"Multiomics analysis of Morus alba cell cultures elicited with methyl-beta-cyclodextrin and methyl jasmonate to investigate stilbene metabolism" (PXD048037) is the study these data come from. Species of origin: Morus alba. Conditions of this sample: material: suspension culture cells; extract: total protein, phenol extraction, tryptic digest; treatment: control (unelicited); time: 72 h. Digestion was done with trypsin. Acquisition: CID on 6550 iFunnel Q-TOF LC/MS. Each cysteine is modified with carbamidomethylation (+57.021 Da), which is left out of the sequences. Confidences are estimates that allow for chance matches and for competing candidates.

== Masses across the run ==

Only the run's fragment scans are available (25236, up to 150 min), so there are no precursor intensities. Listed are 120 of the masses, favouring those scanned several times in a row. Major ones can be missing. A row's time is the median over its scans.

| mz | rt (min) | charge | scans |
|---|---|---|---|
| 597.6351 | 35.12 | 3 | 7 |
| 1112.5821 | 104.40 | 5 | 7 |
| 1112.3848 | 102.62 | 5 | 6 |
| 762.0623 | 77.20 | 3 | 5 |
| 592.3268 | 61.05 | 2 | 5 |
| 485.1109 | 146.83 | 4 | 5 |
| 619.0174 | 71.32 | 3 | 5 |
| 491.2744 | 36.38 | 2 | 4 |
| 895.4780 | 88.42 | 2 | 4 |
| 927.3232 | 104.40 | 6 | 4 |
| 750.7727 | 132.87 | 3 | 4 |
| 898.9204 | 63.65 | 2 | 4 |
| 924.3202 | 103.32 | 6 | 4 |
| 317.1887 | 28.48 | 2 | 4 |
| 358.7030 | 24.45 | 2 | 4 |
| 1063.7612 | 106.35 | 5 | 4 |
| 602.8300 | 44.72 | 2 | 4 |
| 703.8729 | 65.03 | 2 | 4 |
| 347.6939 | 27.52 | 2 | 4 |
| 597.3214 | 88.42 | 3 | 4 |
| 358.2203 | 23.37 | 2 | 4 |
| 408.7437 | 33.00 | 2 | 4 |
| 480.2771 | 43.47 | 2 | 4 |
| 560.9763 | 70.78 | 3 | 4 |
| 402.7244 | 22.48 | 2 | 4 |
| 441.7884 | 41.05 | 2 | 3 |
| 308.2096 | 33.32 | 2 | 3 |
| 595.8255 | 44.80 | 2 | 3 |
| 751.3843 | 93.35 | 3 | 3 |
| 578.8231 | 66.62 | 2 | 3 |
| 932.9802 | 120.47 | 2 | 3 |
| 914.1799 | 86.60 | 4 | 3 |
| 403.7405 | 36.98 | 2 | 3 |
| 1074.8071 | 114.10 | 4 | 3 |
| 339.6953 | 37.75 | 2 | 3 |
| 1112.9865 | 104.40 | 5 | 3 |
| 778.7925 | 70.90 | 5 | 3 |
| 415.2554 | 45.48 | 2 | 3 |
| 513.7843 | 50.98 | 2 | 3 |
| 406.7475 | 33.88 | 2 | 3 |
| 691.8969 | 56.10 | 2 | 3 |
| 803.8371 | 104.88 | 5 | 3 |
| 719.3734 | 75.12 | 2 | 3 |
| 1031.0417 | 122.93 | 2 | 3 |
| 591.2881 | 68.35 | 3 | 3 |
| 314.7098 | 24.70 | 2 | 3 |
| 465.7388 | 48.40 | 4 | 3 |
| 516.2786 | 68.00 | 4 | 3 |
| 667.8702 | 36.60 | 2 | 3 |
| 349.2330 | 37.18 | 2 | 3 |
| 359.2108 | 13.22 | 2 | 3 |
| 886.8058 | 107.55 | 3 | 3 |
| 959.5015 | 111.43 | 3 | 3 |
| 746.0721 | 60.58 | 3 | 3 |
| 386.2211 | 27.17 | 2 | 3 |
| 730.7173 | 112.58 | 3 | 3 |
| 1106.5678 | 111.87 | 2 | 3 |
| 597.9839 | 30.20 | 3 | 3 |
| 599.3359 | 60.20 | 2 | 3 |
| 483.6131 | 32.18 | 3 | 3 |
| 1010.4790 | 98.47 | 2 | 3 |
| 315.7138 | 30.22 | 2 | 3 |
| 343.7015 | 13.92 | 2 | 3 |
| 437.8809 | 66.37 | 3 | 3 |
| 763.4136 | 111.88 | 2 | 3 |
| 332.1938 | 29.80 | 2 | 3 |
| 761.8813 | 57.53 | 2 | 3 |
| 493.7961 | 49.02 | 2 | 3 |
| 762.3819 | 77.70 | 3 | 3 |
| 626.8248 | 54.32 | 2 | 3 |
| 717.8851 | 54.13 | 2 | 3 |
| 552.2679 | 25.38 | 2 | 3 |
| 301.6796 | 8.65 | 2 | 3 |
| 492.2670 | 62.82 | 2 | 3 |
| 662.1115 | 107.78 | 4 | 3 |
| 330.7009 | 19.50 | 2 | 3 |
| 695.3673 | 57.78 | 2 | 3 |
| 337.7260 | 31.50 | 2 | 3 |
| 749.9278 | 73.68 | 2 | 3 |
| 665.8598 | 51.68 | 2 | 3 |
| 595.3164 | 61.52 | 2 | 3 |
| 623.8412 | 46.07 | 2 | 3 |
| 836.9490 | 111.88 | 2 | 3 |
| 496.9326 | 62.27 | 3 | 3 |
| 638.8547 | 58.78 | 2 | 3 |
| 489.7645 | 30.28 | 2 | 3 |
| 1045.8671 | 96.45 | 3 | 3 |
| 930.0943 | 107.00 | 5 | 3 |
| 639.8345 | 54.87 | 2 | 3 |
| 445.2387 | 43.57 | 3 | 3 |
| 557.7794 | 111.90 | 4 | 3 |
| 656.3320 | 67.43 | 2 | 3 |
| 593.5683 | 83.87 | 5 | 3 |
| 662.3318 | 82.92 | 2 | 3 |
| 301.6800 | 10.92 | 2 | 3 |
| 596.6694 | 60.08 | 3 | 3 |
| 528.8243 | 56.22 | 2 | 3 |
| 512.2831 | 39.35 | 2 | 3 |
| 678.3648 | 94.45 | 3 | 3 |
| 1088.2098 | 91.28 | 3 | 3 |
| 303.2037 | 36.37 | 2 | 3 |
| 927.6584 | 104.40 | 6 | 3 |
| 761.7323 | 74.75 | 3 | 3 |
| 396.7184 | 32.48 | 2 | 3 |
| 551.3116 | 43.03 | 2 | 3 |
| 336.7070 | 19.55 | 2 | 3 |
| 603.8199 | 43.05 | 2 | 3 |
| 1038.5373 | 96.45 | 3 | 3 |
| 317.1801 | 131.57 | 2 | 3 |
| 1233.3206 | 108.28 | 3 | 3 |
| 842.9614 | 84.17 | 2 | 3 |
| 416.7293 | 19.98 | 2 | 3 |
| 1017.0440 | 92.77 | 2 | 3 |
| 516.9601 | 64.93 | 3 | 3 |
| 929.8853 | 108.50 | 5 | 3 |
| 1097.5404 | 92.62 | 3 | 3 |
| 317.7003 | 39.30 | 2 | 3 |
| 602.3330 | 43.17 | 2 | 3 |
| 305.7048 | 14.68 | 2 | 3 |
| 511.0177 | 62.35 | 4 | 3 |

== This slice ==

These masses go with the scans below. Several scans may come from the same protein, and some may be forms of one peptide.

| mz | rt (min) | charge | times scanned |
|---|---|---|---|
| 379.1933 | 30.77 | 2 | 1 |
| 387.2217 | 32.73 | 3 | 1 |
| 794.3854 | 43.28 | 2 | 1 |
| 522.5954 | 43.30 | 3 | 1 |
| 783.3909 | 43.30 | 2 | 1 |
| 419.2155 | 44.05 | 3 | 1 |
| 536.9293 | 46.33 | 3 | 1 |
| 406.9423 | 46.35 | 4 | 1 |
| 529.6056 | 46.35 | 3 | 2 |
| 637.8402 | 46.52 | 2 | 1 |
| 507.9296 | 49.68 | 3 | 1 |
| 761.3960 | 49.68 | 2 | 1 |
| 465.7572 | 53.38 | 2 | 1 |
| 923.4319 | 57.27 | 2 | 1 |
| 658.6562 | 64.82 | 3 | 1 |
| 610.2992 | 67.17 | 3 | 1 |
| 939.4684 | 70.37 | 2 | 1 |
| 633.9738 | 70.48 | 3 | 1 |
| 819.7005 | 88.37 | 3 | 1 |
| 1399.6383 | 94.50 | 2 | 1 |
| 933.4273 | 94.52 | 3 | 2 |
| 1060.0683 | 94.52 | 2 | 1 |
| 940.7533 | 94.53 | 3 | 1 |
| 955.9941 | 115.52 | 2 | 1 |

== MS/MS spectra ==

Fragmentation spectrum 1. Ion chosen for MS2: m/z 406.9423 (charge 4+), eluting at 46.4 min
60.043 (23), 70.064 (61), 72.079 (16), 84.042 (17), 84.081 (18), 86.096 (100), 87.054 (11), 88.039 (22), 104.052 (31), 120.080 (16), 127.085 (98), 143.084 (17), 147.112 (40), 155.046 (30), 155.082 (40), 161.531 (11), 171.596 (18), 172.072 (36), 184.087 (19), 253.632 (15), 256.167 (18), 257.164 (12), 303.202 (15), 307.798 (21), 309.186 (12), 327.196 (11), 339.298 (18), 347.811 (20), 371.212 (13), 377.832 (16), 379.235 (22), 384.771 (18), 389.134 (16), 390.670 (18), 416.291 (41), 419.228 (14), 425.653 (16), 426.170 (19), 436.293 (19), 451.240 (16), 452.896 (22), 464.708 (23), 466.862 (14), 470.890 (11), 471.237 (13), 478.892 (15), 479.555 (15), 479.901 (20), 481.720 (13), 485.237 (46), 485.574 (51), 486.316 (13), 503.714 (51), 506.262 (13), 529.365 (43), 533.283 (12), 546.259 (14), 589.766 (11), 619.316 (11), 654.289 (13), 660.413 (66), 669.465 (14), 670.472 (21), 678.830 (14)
Proposed peptide: GNPTVEVDVGLSNGTK and a calcium ion in place of two protons (+37.947 Da), position not fixed by the fragments
Chance of being right: 0.40
From: phosphopyruvate hydratase (L484_003561, W9RDF9, Morus notabilis), if the peptide is right
Peak annotations:
86.10: Imm-L/I
70.06: Imm-P
147.11: y1
172.07: b2
155.05: b2-NH3
464.71: y9^2
84.08: Imm-K-NH3
72.08: Imm-V
253.63: y5^2
419.23: y4
678.83: y13^2
506.26: y5
87.05: Imm-N

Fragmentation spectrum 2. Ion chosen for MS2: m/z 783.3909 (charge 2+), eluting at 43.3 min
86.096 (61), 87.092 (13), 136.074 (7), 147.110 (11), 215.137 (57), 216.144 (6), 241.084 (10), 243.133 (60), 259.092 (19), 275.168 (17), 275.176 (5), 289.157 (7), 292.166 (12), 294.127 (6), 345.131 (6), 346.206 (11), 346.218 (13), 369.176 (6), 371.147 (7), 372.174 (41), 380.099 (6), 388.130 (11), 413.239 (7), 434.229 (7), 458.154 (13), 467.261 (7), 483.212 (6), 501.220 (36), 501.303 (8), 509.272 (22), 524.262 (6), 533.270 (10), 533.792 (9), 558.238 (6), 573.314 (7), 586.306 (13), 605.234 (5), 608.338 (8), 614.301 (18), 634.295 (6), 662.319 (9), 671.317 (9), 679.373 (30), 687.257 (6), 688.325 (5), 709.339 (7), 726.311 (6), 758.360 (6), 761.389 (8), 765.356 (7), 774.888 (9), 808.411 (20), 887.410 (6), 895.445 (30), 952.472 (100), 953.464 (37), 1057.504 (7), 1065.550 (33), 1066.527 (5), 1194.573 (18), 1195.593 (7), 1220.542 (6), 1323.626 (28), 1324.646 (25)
Proposed peptide: IEEELGSEAVYAGAK
Chance of being right: 0.99
From: phosphopyruvate hydratase (L484_003561, W9RDF9, Morus notabilis)
Peak annotations:
952.47: y10
86.10: Imm-L/I
243.13: b2
215.14: a2
372.17: b3
501.22: b4
1065.55: y11
679.37: y7
895.45: y9
1323.63: y13
509.27: y5
808.41: y8
259.09: internal-EE
1194.57: y12
614.30: b5
275.17: y3
586.31: a5
346.21: y4
147.11: y1
388.13: internal-EEE
533.27: y11^2
662.32: y13^2
671.32: b6
774.89: precursor-NH3^2
608.34: y6
136.07: Imm-Y
1057.50: b10
758.36: b7
483.21: b4-H2O
1220.54: b11
887.41: b8

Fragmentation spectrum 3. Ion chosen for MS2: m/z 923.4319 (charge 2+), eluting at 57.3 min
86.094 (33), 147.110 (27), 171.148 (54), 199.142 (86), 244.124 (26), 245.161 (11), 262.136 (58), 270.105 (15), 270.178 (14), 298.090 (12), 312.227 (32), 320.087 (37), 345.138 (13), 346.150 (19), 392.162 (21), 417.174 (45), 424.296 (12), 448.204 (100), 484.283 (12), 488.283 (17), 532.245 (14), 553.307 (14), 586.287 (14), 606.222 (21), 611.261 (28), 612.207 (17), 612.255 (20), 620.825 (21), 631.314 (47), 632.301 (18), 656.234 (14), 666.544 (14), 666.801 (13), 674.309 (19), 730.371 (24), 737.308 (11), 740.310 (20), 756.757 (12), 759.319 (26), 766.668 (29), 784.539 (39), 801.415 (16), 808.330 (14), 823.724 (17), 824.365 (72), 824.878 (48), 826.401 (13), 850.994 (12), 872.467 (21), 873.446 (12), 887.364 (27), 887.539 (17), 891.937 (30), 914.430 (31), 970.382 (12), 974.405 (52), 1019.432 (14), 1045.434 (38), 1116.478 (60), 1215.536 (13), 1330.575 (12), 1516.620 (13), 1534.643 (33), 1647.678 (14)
Proposed peptide: VVIGM[Oxidation]DVAASEFYGEDK
Chance of being right: 0.98
From: phosphopyruvate hydratase (L484_003561, W9RDF9, Morus notabilis)
Peak annotations:
448.20: y4
199.14: b2
824.37: y15^2
1116.48: y10
262.14: y2
171.15: a2
974.41: y8
631.31: b6
1045.43: y9
320.09: internal-GM[Oxidation]D
1534.64: y14
86.09: Imm-L/I
312.23: b3
914.43: precursor-H2O^2
611.26: y5
887.36: y7
759.32: y14-NH3^2
730.37: b7
872.47: b9
801.42: b8
270.18: internal-VIG
1215.54: y11
1516.62: y14-H2O
1330.58: y12

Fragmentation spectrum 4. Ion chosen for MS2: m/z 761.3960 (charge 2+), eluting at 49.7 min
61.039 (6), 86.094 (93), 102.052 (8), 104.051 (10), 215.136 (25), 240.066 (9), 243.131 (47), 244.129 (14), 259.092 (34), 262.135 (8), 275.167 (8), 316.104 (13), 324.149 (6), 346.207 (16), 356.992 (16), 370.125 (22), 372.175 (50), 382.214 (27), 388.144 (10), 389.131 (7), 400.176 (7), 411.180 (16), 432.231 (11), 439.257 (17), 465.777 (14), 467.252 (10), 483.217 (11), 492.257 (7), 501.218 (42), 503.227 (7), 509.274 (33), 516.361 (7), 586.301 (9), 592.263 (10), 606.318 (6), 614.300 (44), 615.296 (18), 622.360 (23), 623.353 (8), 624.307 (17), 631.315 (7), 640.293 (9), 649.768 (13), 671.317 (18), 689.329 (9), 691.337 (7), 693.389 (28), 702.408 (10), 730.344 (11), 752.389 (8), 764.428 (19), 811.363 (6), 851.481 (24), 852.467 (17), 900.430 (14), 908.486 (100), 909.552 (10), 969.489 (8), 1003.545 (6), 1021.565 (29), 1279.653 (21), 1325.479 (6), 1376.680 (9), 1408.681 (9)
Proposed peptide: IEEELGSAAIYAGAK
Chance of being right: 0.99
From: a variant or close relative of phosphopyruvate hydratase (L484_003561, W9RDF9, Morus notabilis)
Peak annotations:
908.49: y10
86.09: Imm-L/I
372.18: b3
243.13: b2
614.30: b5
501.22: b4
259.09: internal-EE
509.27: y5
1021.57: y11
693.39: y7
215.14: a2
622.36: y6
1279.65: y13
764.43: y8
671.32: b6
346.21: y4
900.43: b9
483.22: b4-H2O
1408.68: y14
275.17: y3
752.39: precursor-H2O^2
631.32: y13-H2O^2
1003.55: y11-H2O

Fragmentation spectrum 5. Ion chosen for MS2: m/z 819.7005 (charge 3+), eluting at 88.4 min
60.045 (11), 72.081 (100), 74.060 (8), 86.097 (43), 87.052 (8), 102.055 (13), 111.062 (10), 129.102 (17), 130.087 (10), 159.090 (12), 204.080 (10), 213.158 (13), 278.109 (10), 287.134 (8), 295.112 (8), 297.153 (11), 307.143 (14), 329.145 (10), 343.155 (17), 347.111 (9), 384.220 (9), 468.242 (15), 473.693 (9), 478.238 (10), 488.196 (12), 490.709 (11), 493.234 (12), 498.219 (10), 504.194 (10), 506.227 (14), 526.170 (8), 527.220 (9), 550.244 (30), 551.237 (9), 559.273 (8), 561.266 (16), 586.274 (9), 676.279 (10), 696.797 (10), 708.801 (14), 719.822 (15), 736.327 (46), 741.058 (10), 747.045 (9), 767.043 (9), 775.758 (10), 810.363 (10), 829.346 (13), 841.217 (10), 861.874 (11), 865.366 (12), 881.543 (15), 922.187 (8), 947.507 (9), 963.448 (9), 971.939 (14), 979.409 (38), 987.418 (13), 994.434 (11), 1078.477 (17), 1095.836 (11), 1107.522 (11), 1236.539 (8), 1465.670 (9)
Proposed peptide: IDNYMVQQ[Deamidated]LDGTVNEWGWCK
Chance of being right: 0.45
Other contenders: IDNYMVQ[Deamidated]QLDGTVNEWGWCK, 0.45; IDNYMVQQLDGTVNEWGWCK at M+1, 0.10
From: a variant or close relative of phosphopyruvate hydratase (L484_003561, W9RDF9, Morus notabilis)
Peak annotations (first sequence):
72.08: Imm-V
736.33: b6
86.10: Imm-L/I
979.41: y7
550.24: y4
129.10: y1-H2O
343.16: b3
1078.48: y8
307.14: y2
506.23: b4
102.06: Imm-E
159.09: Imm-W
865.37: y6
130.09: y1-NH3
676.28: y11^2
1236.54: y10
295.11: internal-YM
74.06: y1^2

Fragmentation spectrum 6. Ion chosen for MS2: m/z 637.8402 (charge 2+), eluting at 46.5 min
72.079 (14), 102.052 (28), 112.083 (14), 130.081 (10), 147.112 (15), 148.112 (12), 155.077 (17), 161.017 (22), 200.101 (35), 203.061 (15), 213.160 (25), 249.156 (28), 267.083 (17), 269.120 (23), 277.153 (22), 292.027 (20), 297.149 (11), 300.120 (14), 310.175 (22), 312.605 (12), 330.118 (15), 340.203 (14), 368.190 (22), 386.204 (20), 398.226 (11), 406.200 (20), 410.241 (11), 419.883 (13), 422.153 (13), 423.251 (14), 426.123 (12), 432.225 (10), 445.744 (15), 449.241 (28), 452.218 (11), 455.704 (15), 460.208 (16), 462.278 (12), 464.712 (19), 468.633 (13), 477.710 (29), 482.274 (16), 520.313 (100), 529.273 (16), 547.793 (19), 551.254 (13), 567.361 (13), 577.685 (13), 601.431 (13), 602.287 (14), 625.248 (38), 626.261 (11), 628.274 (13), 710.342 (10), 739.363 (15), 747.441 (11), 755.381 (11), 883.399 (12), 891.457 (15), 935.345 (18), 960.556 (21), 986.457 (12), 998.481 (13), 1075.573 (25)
Proposed peptide: AGAS[Formyl]VNNIPLYK
Chance of being right: 0.85
From: phosphopyruvate hydratase (L484_003561, W9RDF9, Morus notabilis)
Peak annotations:
520.31: y4
625.25: b7-NH3
200.10: b3
1075.57: y9
310.18: y2
960.56: y8
147.11: y1
72.08: Imm-V
747.44: y6
755.38: b8

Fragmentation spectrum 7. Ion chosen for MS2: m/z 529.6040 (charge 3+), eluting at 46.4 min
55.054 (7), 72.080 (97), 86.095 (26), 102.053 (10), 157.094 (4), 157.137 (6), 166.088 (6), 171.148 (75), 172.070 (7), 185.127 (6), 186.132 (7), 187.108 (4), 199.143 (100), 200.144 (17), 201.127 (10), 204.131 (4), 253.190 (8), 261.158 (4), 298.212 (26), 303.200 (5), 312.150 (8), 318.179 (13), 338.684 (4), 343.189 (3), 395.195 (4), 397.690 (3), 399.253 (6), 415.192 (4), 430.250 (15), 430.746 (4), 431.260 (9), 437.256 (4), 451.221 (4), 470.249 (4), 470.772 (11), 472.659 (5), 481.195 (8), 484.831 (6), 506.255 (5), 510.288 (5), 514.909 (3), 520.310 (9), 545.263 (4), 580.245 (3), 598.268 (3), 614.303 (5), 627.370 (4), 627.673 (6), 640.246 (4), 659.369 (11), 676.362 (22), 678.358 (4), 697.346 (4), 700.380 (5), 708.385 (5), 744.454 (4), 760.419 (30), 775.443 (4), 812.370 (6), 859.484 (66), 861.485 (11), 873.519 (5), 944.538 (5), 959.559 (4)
Proposed peptide: GNPTVEVDVGLSNGTK
Chance of being right: 0.90
From: phosphopyruvate hydratase (L484_003561, W9RDF9, Morus notabilis)
Peak annotations:
72.08: Imm-V
86.10: Imm-L/I
676.36: y7
172.07: b2
812.37: b8
708.39: y14^2
506.26: y5
451.22: b5-H2O
697.35: b7
338.68: y7^2
775.44: y8
Probably co-isolated: VVVTEVLGGGK [z=2] - b2 199.14, b3 298.21, y5 431.26, b6 627.37, y7 659.37, y8 760.42, y9 859.48

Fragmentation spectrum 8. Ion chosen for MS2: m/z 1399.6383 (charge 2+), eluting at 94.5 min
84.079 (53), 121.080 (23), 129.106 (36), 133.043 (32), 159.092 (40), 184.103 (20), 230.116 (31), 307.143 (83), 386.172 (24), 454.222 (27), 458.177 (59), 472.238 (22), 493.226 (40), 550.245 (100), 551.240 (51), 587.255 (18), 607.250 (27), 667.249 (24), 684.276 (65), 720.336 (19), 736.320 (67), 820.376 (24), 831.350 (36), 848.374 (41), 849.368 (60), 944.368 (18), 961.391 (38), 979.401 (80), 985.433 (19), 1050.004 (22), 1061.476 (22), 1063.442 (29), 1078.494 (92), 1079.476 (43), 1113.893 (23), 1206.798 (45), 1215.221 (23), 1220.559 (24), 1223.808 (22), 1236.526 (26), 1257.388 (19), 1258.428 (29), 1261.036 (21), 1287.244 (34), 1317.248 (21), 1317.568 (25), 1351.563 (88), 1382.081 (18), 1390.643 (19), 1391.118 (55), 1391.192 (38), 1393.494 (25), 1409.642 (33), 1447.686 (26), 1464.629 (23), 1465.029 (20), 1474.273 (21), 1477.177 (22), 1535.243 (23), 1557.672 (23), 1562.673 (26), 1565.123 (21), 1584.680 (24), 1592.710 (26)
Proposed peptide: QTEIDNFMVQQLDGTVNEWGWCK
Chance of being right: 0.99
From: phosphopyruvate hydratase (L484_003561, W9RDF9, Morus notabilis)
Peak annotations:
550.25: y4
1078.49: b9
1351.56: y11
307.14: y2
979.40: b8
736.32: y5
684.28: b6-NH3
1391.12: precursor-NH3^2
848.37: b7
159.09: Imm-W
493.23: y3
961.39: b8-H2O
831.35: b7-NH3
133.04: Imm-C(cam)
230.12: b2
454.22: b4-H2O
1236.53: y10
1447.69: b12
1592.71: y13
1317.57: b11-NH3
820.38: a7
1220.56: y20^2
1464.63: y12
1061.48: b9-NH3
472.24: b4
1390.64: precursor-H2O^2
587.26: b5

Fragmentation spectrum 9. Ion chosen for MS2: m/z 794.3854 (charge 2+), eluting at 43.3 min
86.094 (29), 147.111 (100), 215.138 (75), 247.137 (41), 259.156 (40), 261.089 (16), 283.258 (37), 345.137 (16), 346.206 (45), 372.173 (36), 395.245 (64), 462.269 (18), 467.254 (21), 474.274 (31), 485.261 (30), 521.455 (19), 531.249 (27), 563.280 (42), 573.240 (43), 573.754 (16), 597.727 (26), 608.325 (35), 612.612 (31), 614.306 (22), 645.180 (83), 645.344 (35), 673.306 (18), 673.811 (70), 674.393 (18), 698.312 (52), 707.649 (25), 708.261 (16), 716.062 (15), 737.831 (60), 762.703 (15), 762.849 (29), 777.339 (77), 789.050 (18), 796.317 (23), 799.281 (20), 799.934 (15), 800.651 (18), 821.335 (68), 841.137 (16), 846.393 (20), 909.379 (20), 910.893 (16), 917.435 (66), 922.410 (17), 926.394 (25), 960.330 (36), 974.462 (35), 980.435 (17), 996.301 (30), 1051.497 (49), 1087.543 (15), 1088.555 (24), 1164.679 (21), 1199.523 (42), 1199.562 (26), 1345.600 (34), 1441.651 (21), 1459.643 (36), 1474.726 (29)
Compared with scan 2, this peptide measures about 21.99 Da heavier. The peaks in common include that scan's b3, b5, y1 and y4. Shifted by that mass: scan 2's b8 to 909.38, y9 to 917.44, y10 to 974.46, y11 to 1087.54, y13 to 1345.60.
Proposed peptide: IEEELGSEAVYAGAK and a sodium ion in place of a proton (+21.982 Da), position not fixed by the fragments
Chance of being right: 0.90
From: phosphopyruvate hydratase (L484_003561, W9RDF9, Morus notabilis)
Peak annotations:
147.11: y1
215.14: a2
917.44: y9
737.83: y14^2
346.21: y4
372.17: b3
974.46: y10
1345.60: y13
86.09: Imm-L/I
1199.56: y12-NH3
614.31: b5
1441.65: b14
909.38: b8
673.31: y13^2
980.44: b9
1087.54: y11

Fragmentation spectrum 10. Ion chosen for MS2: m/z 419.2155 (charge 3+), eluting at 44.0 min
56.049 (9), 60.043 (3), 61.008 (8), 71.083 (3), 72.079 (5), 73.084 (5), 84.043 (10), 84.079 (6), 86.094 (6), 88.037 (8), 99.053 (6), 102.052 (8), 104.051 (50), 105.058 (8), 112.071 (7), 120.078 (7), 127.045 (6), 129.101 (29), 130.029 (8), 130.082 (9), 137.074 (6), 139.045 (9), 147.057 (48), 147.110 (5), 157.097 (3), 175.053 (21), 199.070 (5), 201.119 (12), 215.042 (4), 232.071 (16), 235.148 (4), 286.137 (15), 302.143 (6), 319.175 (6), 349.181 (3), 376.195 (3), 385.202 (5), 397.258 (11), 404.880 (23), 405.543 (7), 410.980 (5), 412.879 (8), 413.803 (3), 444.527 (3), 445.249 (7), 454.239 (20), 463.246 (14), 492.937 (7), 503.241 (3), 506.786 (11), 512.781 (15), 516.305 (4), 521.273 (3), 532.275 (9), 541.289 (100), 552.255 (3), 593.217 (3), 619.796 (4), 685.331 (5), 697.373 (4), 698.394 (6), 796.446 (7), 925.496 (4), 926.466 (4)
Proposed peptide: [Carbamyl]-MGVEVYHHLK
Chance of being right: 0.90
From: phosphopyruvate hydratase (L484_003561, W9RDF9, Morus notabilis)
Peak annotations:
541.29: y9^2
104.05: Imm-M
147.06: a1
129.10: y1-H2O
175.05: b1
454.24: y7-H2O^2
232.07: b2
512.78: y8^2
286.14: internal-GVE
463.25: y7^2
397.26: y3
84.04: Imm-E-H2O
796.45: y6
86.09: Imm-L/I
84.08: Imm-K-NH3
72.08: Imm-V
925.50: y7
697.37: y5
516.31: y4-H2O
157.10: internal-GV

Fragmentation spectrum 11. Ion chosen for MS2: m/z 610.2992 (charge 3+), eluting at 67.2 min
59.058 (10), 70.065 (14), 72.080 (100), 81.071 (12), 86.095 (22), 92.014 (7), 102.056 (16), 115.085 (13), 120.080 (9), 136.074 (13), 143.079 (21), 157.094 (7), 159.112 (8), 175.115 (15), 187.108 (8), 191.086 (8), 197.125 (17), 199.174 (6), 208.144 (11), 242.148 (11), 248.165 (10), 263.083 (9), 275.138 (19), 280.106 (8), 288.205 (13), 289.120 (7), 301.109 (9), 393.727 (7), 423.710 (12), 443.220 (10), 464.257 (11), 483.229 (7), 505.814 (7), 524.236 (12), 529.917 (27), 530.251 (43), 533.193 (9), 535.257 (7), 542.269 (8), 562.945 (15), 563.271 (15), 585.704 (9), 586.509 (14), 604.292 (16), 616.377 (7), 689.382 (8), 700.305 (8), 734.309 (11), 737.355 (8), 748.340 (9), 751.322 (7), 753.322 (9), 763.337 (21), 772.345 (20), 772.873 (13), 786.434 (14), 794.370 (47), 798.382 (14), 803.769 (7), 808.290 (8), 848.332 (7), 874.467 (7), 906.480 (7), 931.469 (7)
Proposed peptide: unassigned

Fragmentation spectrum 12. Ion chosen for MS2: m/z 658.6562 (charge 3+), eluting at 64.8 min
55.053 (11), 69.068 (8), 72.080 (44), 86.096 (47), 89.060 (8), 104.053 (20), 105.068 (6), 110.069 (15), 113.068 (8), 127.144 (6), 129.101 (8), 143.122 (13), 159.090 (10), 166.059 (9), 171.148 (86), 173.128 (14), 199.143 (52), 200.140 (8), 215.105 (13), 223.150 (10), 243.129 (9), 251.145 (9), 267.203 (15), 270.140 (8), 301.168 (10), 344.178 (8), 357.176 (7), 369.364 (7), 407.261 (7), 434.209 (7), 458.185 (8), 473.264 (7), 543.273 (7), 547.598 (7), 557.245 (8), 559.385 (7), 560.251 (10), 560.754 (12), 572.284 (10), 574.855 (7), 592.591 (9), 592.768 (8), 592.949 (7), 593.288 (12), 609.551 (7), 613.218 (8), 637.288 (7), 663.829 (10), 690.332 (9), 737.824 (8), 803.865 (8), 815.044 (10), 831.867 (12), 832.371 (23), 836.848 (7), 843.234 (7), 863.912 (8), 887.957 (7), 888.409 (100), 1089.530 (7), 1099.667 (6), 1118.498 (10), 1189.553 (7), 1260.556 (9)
Proposed peptide: VVIGMDVAASEFYDSKDK
Chance of being right: 0.90
From: a variant or close relative of phosphopyruvate hydratase (L484_003561, W9RDF9, Morus notabilis)
Peak annotations:
888.41: y16^2
171.15: a2
199.14: b2
86.10: Imm-L/I
72.08: Imm-V
832.37: y15^2 M+1
104.05: Imm-M
831.87: y15^2
1118.50: y9
129.10: y1-H2O
357.18: internal-DVAA

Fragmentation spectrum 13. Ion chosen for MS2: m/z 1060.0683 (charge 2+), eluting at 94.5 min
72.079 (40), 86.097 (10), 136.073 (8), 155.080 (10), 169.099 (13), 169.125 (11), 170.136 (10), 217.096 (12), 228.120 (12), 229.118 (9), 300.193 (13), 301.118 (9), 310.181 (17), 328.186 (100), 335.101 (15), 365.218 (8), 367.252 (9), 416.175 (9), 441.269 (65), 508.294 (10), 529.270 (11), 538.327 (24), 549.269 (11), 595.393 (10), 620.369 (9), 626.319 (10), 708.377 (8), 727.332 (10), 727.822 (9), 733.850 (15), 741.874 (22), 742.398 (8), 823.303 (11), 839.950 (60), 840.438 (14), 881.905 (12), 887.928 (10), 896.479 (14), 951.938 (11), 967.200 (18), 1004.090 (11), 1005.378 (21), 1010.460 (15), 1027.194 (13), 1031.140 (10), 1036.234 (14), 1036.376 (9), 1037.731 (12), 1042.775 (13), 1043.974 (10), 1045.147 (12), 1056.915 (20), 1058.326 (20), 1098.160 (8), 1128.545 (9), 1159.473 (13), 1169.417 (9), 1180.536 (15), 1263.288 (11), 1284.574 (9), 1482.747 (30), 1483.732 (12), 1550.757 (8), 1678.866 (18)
Proposed peptide: [Formyl]-SLVLPVPAFNVINGGSHAGNK
Chance of being right: 0.25
Other contenders: S[Formyl]LVLPVPAFNVINGGSHAGNK, 0.10
The peaks do not settle the modification site.
From: phosphopyruvate hydratase (L484_003561, W9RDF9, Morus notabilis), if the peptide is right
Peak annotations (first sequence):
328.19: b3
441.27: b4
72.08: Imm-V
1482.75: y15
538.33: b5
741.87: y15^2
1678.87: y17
310.18: b3-H2O
896.48: y18^2
169.10: internal-PA
300.19: a3
86.10: Imm-L/I
229.12: b2
365.22: internal-PVPA

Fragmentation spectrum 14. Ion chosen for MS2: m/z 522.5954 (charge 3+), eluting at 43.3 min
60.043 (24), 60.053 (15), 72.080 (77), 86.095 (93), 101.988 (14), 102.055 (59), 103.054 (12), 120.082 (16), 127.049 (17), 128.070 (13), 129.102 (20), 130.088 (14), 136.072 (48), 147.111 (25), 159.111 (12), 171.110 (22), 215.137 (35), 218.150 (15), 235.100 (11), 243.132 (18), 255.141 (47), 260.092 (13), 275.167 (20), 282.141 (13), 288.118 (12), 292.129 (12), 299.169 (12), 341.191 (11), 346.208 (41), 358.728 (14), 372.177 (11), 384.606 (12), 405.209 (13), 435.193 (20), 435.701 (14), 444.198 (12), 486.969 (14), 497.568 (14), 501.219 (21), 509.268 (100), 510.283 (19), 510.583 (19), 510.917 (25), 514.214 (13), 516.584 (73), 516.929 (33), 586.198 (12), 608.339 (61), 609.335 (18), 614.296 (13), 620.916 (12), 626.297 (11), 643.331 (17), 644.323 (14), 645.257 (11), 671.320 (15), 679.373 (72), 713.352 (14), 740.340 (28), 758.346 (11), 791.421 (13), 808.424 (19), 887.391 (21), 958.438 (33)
Same neutral mass as scan 2, at another charge and at about the same time. Recurring here: that scan's b8, y1, y3, y4, y5, y6, y7 and y8.
Proposed peptide: IEEELGSEAVYAGAK
Chance of being right: 0.99
From: phosphopyruvate hydratase (L484_003561, W9RDF9, Morus notabilis)
Peak annotations:
509.27: y5
86.10: Imm-L/I
72.08: Imm-V
516.58: precursor-H2O^3
679.37: y7
608.34: y6
102.06: Imm-E
136.07: Imm-Y
255.14: y5^2
346.21: y4
215.14: a2
516.93: precursor-NH3^3
958.44: b9
740.34: b7-H2O
147.11: y1
60.04: Imm-S
171.11: internal-LG
887.39: b8
501.22: b4
275.17: y3
129.10: y1-H2O
808.42: y8
243.13: b2
671.32: b6
218.15: y2
130.09: y1-NH3
614.30: b5
405.21: internal-AVYA
292.13: internal-YAG
288.12: internal-SEA
372.18: b3
758.35: b7

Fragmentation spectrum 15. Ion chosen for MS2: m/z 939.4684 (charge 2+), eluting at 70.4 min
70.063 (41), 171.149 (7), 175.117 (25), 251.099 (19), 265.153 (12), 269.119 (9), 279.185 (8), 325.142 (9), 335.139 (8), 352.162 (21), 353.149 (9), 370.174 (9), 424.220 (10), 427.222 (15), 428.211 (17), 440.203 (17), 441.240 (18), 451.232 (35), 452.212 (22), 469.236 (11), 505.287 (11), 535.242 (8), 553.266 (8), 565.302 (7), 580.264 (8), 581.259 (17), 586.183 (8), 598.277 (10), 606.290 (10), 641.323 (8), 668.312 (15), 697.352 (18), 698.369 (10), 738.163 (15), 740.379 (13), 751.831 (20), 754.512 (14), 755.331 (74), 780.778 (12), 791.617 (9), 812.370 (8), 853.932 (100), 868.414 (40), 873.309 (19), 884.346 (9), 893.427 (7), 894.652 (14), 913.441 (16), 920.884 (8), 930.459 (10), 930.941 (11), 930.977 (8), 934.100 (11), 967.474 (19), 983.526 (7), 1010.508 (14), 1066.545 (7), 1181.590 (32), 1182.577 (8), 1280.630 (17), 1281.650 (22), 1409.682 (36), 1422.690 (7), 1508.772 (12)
Proposed peptide: GNPTVEVDVVLSDGSFSR
Chance of being right: 0.99
From: a variant or close relative of phosphopyruvate hydratase (L484_003561, W9RDF9, Morus notabilis)
Peak annotations:
853.93: y16^2
755.33: y7
70.06: Imm-P
868.41: y8
1409.68: y13
451.23: b5-H2O
1181.59: y11
175.12: y1
452.21: b5-NH3
352.16: b4-H2O
967.47: y9
697.35: b7
441.24: a5
1280.63: y12
581.26: b6-NH3
668.31: y6
1010.51: b10
1508.77: y14
469.24: b5
930.94: precursor-NH3^2
598.28: b6
930.46: precursor-H2O^2
269.12: b3
353.15: b4-NH3
370.17: b4
553.27: y5
812.37: b8
580.26: b6-H2O
1066.55: y10
893.43: b9-H2O

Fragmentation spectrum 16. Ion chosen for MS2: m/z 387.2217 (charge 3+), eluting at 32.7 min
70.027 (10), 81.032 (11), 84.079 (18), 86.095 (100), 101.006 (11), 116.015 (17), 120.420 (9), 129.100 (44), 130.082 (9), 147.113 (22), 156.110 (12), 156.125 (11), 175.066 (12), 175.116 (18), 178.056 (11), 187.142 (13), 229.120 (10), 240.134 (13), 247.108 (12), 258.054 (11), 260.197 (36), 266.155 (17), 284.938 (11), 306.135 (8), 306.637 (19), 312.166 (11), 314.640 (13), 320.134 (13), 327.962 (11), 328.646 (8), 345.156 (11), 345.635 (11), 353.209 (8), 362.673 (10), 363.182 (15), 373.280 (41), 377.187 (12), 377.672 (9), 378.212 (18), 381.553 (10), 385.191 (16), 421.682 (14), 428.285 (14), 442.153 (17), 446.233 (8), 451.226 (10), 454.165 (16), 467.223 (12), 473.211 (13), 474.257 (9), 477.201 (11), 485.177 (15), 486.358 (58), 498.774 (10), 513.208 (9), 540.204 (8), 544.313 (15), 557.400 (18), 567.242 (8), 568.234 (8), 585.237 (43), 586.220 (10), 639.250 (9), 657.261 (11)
Proposed peptide: EKACNALLLK
Chance of being right: 0.99
From: a variant or close relative of phosphopyruvate hydratase (L484_003561, W9RDF9, Morus notabilis)
Peak annotations:
86.10: Imm-L/I
486.36: y4
129.10: y1-H2O
585.24: b5-H2O
373.28: y3
260.20: y2
147.11: y1
557.40: y5
385.19: b7-H2O^2
240.13: b2-H2O
187.14: y3^2
657.26: b6-NH3
586.22: b5-NH3
381.55: precursor-NH3^3
328.65: b6-H2O^2

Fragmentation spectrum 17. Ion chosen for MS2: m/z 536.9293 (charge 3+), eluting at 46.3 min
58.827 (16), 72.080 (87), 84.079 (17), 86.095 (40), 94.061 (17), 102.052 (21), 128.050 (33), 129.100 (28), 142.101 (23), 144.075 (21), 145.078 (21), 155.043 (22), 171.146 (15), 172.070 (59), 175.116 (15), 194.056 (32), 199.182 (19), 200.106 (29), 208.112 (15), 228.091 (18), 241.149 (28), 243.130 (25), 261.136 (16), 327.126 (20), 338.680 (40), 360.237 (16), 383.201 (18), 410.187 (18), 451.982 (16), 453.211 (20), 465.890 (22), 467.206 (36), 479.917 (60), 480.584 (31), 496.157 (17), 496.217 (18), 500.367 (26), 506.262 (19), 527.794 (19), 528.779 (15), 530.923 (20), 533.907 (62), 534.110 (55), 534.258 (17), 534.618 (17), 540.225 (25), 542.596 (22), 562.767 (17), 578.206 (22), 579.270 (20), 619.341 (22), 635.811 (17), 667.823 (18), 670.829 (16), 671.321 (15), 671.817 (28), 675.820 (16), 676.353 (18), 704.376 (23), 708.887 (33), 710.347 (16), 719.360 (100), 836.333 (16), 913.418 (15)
Proposed peptide: no reliable match

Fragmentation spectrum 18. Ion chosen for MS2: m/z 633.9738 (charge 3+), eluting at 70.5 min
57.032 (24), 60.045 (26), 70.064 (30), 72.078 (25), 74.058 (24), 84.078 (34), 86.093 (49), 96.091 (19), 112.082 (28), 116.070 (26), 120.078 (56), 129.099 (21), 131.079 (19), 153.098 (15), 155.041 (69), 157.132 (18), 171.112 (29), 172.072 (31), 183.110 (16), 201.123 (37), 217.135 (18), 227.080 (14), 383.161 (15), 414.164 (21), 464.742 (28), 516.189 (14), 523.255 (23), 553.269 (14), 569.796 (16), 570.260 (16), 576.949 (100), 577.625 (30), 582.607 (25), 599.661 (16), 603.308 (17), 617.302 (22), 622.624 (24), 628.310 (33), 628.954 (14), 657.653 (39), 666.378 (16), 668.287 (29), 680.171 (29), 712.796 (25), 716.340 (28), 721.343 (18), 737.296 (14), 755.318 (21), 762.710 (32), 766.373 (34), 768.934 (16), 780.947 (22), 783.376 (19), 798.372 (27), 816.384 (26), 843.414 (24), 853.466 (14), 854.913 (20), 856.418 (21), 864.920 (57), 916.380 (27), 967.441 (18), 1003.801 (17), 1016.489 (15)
Proposed peptide: GNPTVEVDVVLSDGSFSR and a sodium ion in place of a proton (+21.982 Da), position not fixed by the fragments
Chance of being right: 0.25
From: a variant or close relative of phosphopyruvate hydratase (L484_003561, W9RDF9, Morus notabilis), if the peptide is right
Peak annotations:
576.95: y16^3
155.04: b2-NH3
864.92: y16^2
120.08: Imm-F
86.09: Imm-L/I
628.31: precursor-NH3^3
172.07: b2
70.06: Imm-P
668.29: y6
716.34: y13^2
916.38: b9-NH3
60.05: Imm-S
816.38: y15^2
72.08: Imm-V
755.32: y7
856.42: y16-NH3^2
553.27: y5

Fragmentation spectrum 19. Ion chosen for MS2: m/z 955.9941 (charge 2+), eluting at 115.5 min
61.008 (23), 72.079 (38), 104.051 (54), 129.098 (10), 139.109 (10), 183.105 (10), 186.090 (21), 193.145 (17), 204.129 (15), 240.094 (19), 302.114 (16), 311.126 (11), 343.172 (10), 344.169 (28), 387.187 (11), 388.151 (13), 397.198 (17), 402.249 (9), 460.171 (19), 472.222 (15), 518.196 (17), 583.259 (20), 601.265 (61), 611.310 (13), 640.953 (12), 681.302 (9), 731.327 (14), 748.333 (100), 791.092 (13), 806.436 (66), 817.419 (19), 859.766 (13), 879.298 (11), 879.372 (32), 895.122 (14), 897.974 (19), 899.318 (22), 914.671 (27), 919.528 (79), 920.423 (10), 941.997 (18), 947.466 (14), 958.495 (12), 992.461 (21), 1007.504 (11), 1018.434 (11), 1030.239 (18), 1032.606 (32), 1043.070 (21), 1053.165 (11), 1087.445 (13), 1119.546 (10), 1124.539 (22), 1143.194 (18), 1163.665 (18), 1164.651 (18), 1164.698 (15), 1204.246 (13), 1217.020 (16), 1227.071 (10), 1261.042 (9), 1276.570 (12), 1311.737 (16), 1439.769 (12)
Proposed peptide: [Formyl]-LAMQEFMILPVGASTFK
Chance of being right: 0.40
From: phosphopyruvate hydratase (L484_003561, W9RDF9, Morus notabilis), if the peptide is right
Peak annotations:
748.33: b6
919.53: y9
806.44: y8
601.27: b5
104.05: Imm-M
72.08: Imm-V
1032.61: y10
879.37: b7
344.17: b3
992.46: b8
583.26: b5-H2O
1163.67: y11
472.22: b4
947.47: precursor-NH3^2
1439.77: y13

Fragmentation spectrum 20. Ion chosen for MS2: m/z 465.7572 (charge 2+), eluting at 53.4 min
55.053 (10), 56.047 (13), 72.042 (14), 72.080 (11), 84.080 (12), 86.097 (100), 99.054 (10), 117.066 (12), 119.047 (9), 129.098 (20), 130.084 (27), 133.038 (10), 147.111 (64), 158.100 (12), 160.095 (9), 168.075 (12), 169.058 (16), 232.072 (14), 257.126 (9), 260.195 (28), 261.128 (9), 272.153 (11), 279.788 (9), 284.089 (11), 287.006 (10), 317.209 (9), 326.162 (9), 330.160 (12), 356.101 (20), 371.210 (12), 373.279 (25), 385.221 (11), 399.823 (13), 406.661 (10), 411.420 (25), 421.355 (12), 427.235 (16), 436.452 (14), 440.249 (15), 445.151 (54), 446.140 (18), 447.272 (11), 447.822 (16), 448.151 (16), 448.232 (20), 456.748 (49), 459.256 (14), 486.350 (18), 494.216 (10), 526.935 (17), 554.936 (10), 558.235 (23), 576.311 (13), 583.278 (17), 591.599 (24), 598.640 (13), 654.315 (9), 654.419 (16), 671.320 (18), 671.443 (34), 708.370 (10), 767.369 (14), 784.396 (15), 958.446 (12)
Relative to scan 16, the neutral mass is about 229.14 Da lighter. Recurring here: that scan's y1, y2 and y3.
Proposed peptide: [Formyl]-ACNALLLK
Chance of being right: 0.90
From: phosphopyruvate hydratase (L484_003561, W9RDF9, Morus notabilis)
Peak annotations:
86.10: Imm-L/I
147.11: y1
445.15: b4
456.75: precursor-H2O^2
671.44: y6
260.20: y2
373.28: y3
558.24: b5
356.10: b3-H2O
671.32: b6
654.42: y6-NH3
784.40: b7
767.37: b7-NH3
232.07: a2
84.08: Imm-K-NH3

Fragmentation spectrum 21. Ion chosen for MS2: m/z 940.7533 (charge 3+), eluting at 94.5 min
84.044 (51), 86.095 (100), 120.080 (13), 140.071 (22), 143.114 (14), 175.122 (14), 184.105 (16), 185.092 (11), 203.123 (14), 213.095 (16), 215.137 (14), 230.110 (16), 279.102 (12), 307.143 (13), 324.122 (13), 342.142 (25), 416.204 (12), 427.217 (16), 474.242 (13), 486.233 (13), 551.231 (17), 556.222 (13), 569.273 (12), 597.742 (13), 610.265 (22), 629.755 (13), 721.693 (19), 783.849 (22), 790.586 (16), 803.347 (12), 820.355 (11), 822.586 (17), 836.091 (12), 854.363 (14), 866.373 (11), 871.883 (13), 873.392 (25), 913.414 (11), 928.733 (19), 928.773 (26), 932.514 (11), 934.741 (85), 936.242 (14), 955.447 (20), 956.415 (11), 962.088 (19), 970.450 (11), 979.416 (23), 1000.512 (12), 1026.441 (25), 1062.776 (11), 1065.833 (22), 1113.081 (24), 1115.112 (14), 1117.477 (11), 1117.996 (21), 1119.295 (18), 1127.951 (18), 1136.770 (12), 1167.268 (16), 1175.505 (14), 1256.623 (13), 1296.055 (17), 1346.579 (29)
Proposed peptide: unknown

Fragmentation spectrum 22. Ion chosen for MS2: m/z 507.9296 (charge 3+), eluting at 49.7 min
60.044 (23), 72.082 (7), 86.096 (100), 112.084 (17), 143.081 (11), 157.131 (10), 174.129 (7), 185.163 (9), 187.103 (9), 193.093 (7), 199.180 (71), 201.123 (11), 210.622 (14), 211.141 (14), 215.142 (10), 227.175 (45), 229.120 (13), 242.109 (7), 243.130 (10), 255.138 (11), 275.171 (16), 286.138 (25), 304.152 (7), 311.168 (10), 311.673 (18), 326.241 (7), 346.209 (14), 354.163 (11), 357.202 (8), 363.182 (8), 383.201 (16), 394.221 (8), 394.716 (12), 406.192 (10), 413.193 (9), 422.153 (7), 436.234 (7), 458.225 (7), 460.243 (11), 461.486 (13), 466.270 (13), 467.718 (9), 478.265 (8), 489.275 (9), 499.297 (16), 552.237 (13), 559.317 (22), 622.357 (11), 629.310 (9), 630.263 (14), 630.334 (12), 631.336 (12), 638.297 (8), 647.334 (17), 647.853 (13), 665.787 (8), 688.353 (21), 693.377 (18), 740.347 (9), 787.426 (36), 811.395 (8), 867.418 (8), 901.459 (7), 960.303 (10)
Same neutral mass as scan 4, at another charge and at about the same time. The peaks in common include scan 4's b2, y3, y4 and y6.
Proposed peptide: IEEELGSAAIYAGAK
Chance of being right: 0.90
From: a variant or close relative of phosphopyruvate hydratase (L484_003561, W9RDF9, Morus notabilis)
Peak annotations:
86.10: Imm-L/I
60.04: Imm-S
275.17: y3
346.21: y4
631.34: y13-H2O^2
255.14: y5^2
354.16: b3-H2O
622.36: y6
201.12: y2-NH3
243.13: b2
215.14: a2
740.35: b7-H2O
811.40: b8-H2O

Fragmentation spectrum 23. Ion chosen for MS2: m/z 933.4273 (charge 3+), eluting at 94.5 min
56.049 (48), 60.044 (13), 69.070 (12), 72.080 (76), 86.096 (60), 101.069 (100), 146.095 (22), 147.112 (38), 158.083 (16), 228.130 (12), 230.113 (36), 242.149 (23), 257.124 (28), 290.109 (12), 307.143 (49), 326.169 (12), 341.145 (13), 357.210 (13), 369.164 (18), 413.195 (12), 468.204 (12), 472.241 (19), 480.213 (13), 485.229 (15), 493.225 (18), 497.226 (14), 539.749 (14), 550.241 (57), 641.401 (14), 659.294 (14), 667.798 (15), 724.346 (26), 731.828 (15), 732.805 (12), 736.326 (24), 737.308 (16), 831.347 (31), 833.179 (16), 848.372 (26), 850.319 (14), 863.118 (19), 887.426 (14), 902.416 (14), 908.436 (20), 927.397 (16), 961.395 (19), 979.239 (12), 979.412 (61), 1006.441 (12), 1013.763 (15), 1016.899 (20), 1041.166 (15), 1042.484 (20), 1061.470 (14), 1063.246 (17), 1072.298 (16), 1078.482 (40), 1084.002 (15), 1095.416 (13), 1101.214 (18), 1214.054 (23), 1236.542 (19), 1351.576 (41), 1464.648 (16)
The same neutral mass as scan 8, in a different charge state and at about the same time. The peaks in common include scan 8's b9, y2, y3, y4, y5, y10, y11 and y12.
Proposed peptide: QTEIDNFMVQQLDGTVNEWGWCK
Chance of being right: 0.99
From: phosphopyruvate hydratase (L484_003561, W9RDF9, Morus notabilis)
Peak annotations:
101.07: a1
72.08: Imm-V
979.41: b8
86.10: Imm-L/I
550.24: y4
307.14: y2
1351.58: y11
1078.48: b9
147.11: y1
230.11: b2
831.35: b7-NH3
257.12: internal-QQ
848.37: b7
736.33: y5
242.15: internal-QL
961.40: b8-H2O
1236.54: y10
472.24: b4
493.23: y3
1464.65: y12
539.75: y8^2
1061.47: b9-NH3
341.15: b3-H2O

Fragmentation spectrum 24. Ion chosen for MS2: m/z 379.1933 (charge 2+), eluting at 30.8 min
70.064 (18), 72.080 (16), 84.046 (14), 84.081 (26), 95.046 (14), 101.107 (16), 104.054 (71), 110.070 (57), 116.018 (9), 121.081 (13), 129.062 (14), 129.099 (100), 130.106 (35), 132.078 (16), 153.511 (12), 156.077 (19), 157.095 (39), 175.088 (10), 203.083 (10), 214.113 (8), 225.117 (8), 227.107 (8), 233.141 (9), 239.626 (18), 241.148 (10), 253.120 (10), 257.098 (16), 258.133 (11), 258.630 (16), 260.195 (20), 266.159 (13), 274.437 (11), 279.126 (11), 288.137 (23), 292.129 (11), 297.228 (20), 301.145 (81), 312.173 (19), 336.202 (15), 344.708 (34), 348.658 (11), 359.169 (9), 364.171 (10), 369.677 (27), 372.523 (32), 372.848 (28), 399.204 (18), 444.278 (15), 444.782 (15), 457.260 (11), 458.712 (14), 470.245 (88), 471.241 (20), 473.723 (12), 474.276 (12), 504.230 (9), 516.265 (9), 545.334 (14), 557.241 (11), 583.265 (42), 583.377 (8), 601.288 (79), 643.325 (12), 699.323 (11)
Proposed peptide: GVMASHR
Chance of being right: 0.90
From: phosphopyruvate hydratase (L484_003561, W9RDF9, Morus notabilis)
Peak annotations:
129.10: a2
470.25: y4
301.15: y5^2
601.29: y5
104.05: Imm-M
110.07: Imm-H
583.27: b6
157.10: b2
288.14: b3
312.17: y2
399.20: y3
72.08: Imm-V
292.13: b6^2
359.17: b4

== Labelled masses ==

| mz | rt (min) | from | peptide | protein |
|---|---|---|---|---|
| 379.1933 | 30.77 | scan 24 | GVMASHR | phosphopyruvate hydratase (W9RDF9) |
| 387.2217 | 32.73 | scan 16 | EKACNALLLK | a variant or close relative of phosphopyruvate hydratase (W9RDF9) |
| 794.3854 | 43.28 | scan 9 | IEEELGSEAVYAGAK and a sodium ion in place of a proton (+21.982 Da), position not fixed by the fragments | phosphopyruvate hydratase (W9RDF9) |
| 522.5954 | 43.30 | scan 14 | IEEELGSEAVYAGAK | phosphopyruvate hydratase (W9RDF9) |
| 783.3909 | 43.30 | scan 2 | IEEELGSEAVYAGAK | phosphopyruvate hydratase (W9RDF9) |
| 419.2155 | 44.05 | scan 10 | [Carbamyl]-MGVEVYHHLK | phosphopyruvate hydratase (W9RDF9) |
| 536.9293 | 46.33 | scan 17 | unknown | - |
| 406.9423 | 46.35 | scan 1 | GNPTVEVDVGLSNGTK and a calcium ion in place of two protons (+37.947 Da), position not fixed by the fragments (only a guess) | phosphopyruvate hydratase (W9RDF9), if the peptide is right |
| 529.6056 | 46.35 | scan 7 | GNPTVEVDVGLSNGTK | phosphopyruvate hydratase (W9RDF9) |
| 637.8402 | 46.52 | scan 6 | AGAS[Formyl]VNNIPLYK | phosphopyruvate hydratase (W9RDF9) |
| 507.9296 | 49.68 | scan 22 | IEEELGSAAIYAGAK | a variant or close relative of phosphopyruvate hydratase (W9RDF9) |
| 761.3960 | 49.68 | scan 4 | IEEELGSAAIYAGAK | a variant or close relative of phosphopyruvate hydratase (W9RDF9) |
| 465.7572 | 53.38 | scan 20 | [Formyl]-ACNALLLK | phosphopyruvate hydratase (W9RDF9) |
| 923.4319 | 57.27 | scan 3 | VVIGM[Oxidation]DVAASEFYGEDK | phosphopyruvate hydratase (W9RDF9) |
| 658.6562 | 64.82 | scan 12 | VVIGMDVAASEFYDSKDK | a variant or close relative of phosphopyruvate hydratase (W9RDF9) |
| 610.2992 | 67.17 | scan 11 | unknown | - |
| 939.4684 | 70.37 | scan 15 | GNPTVEVDVVLSDGSFSR | a variant or close relative of phosphopyruvate hydratase (W9RDF9) |
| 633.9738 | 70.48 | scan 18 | GNPTVEVDVVLSDGSFSR with a sodium ion in place of a proton (+21.982 Da); the site is not settled (only a guess) | a variant or close relative of phosphopyruvate hydratase (W9RDF9), if the peptide is right |
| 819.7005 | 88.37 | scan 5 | IDNYMVQQ[Deamidated]LDGTVNEWGWCK (modification uncertain) | a variant or close relative of phosphopyruvate hydratase (W9RDF9) |
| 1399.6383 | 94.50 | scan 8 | QTEIDNFMVQQLDGTVNEWGWCK | phosphopyruvate hydratase (W9RDF9) |
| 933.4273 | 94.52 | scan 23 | QTEIDNFMVQQLDGTVNEWGWCK | phosphopyruvate hydratase (W9RDF9) |
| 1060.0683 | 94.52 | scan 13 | [Formyl]-SLVLPVPAFNVINGGSHAGNK (only a guess) | phosphopyruvate hydratase (W9RDF9), if the peptide is right |
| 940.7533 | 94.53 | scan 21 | unknown | - |
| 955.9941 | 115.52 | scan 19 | [Formyl]-LAMQEFMILPVGASTFK (only a guess) | phosphopyruvate hydratase (W9RDF9), if the peptide is right |

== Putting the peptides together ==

- Scans 2, 3, 4, 5, 6, 7, 8, 9, 10, 12, 14, 15, 16, 20, 22, 23 and 24: 13 peptides of phosphopyruvate hydratase (L484_003561, W9RDF9, Morus notabilis) or of its close relatives. Scans 1, 13, 18 and 19 may belong here too.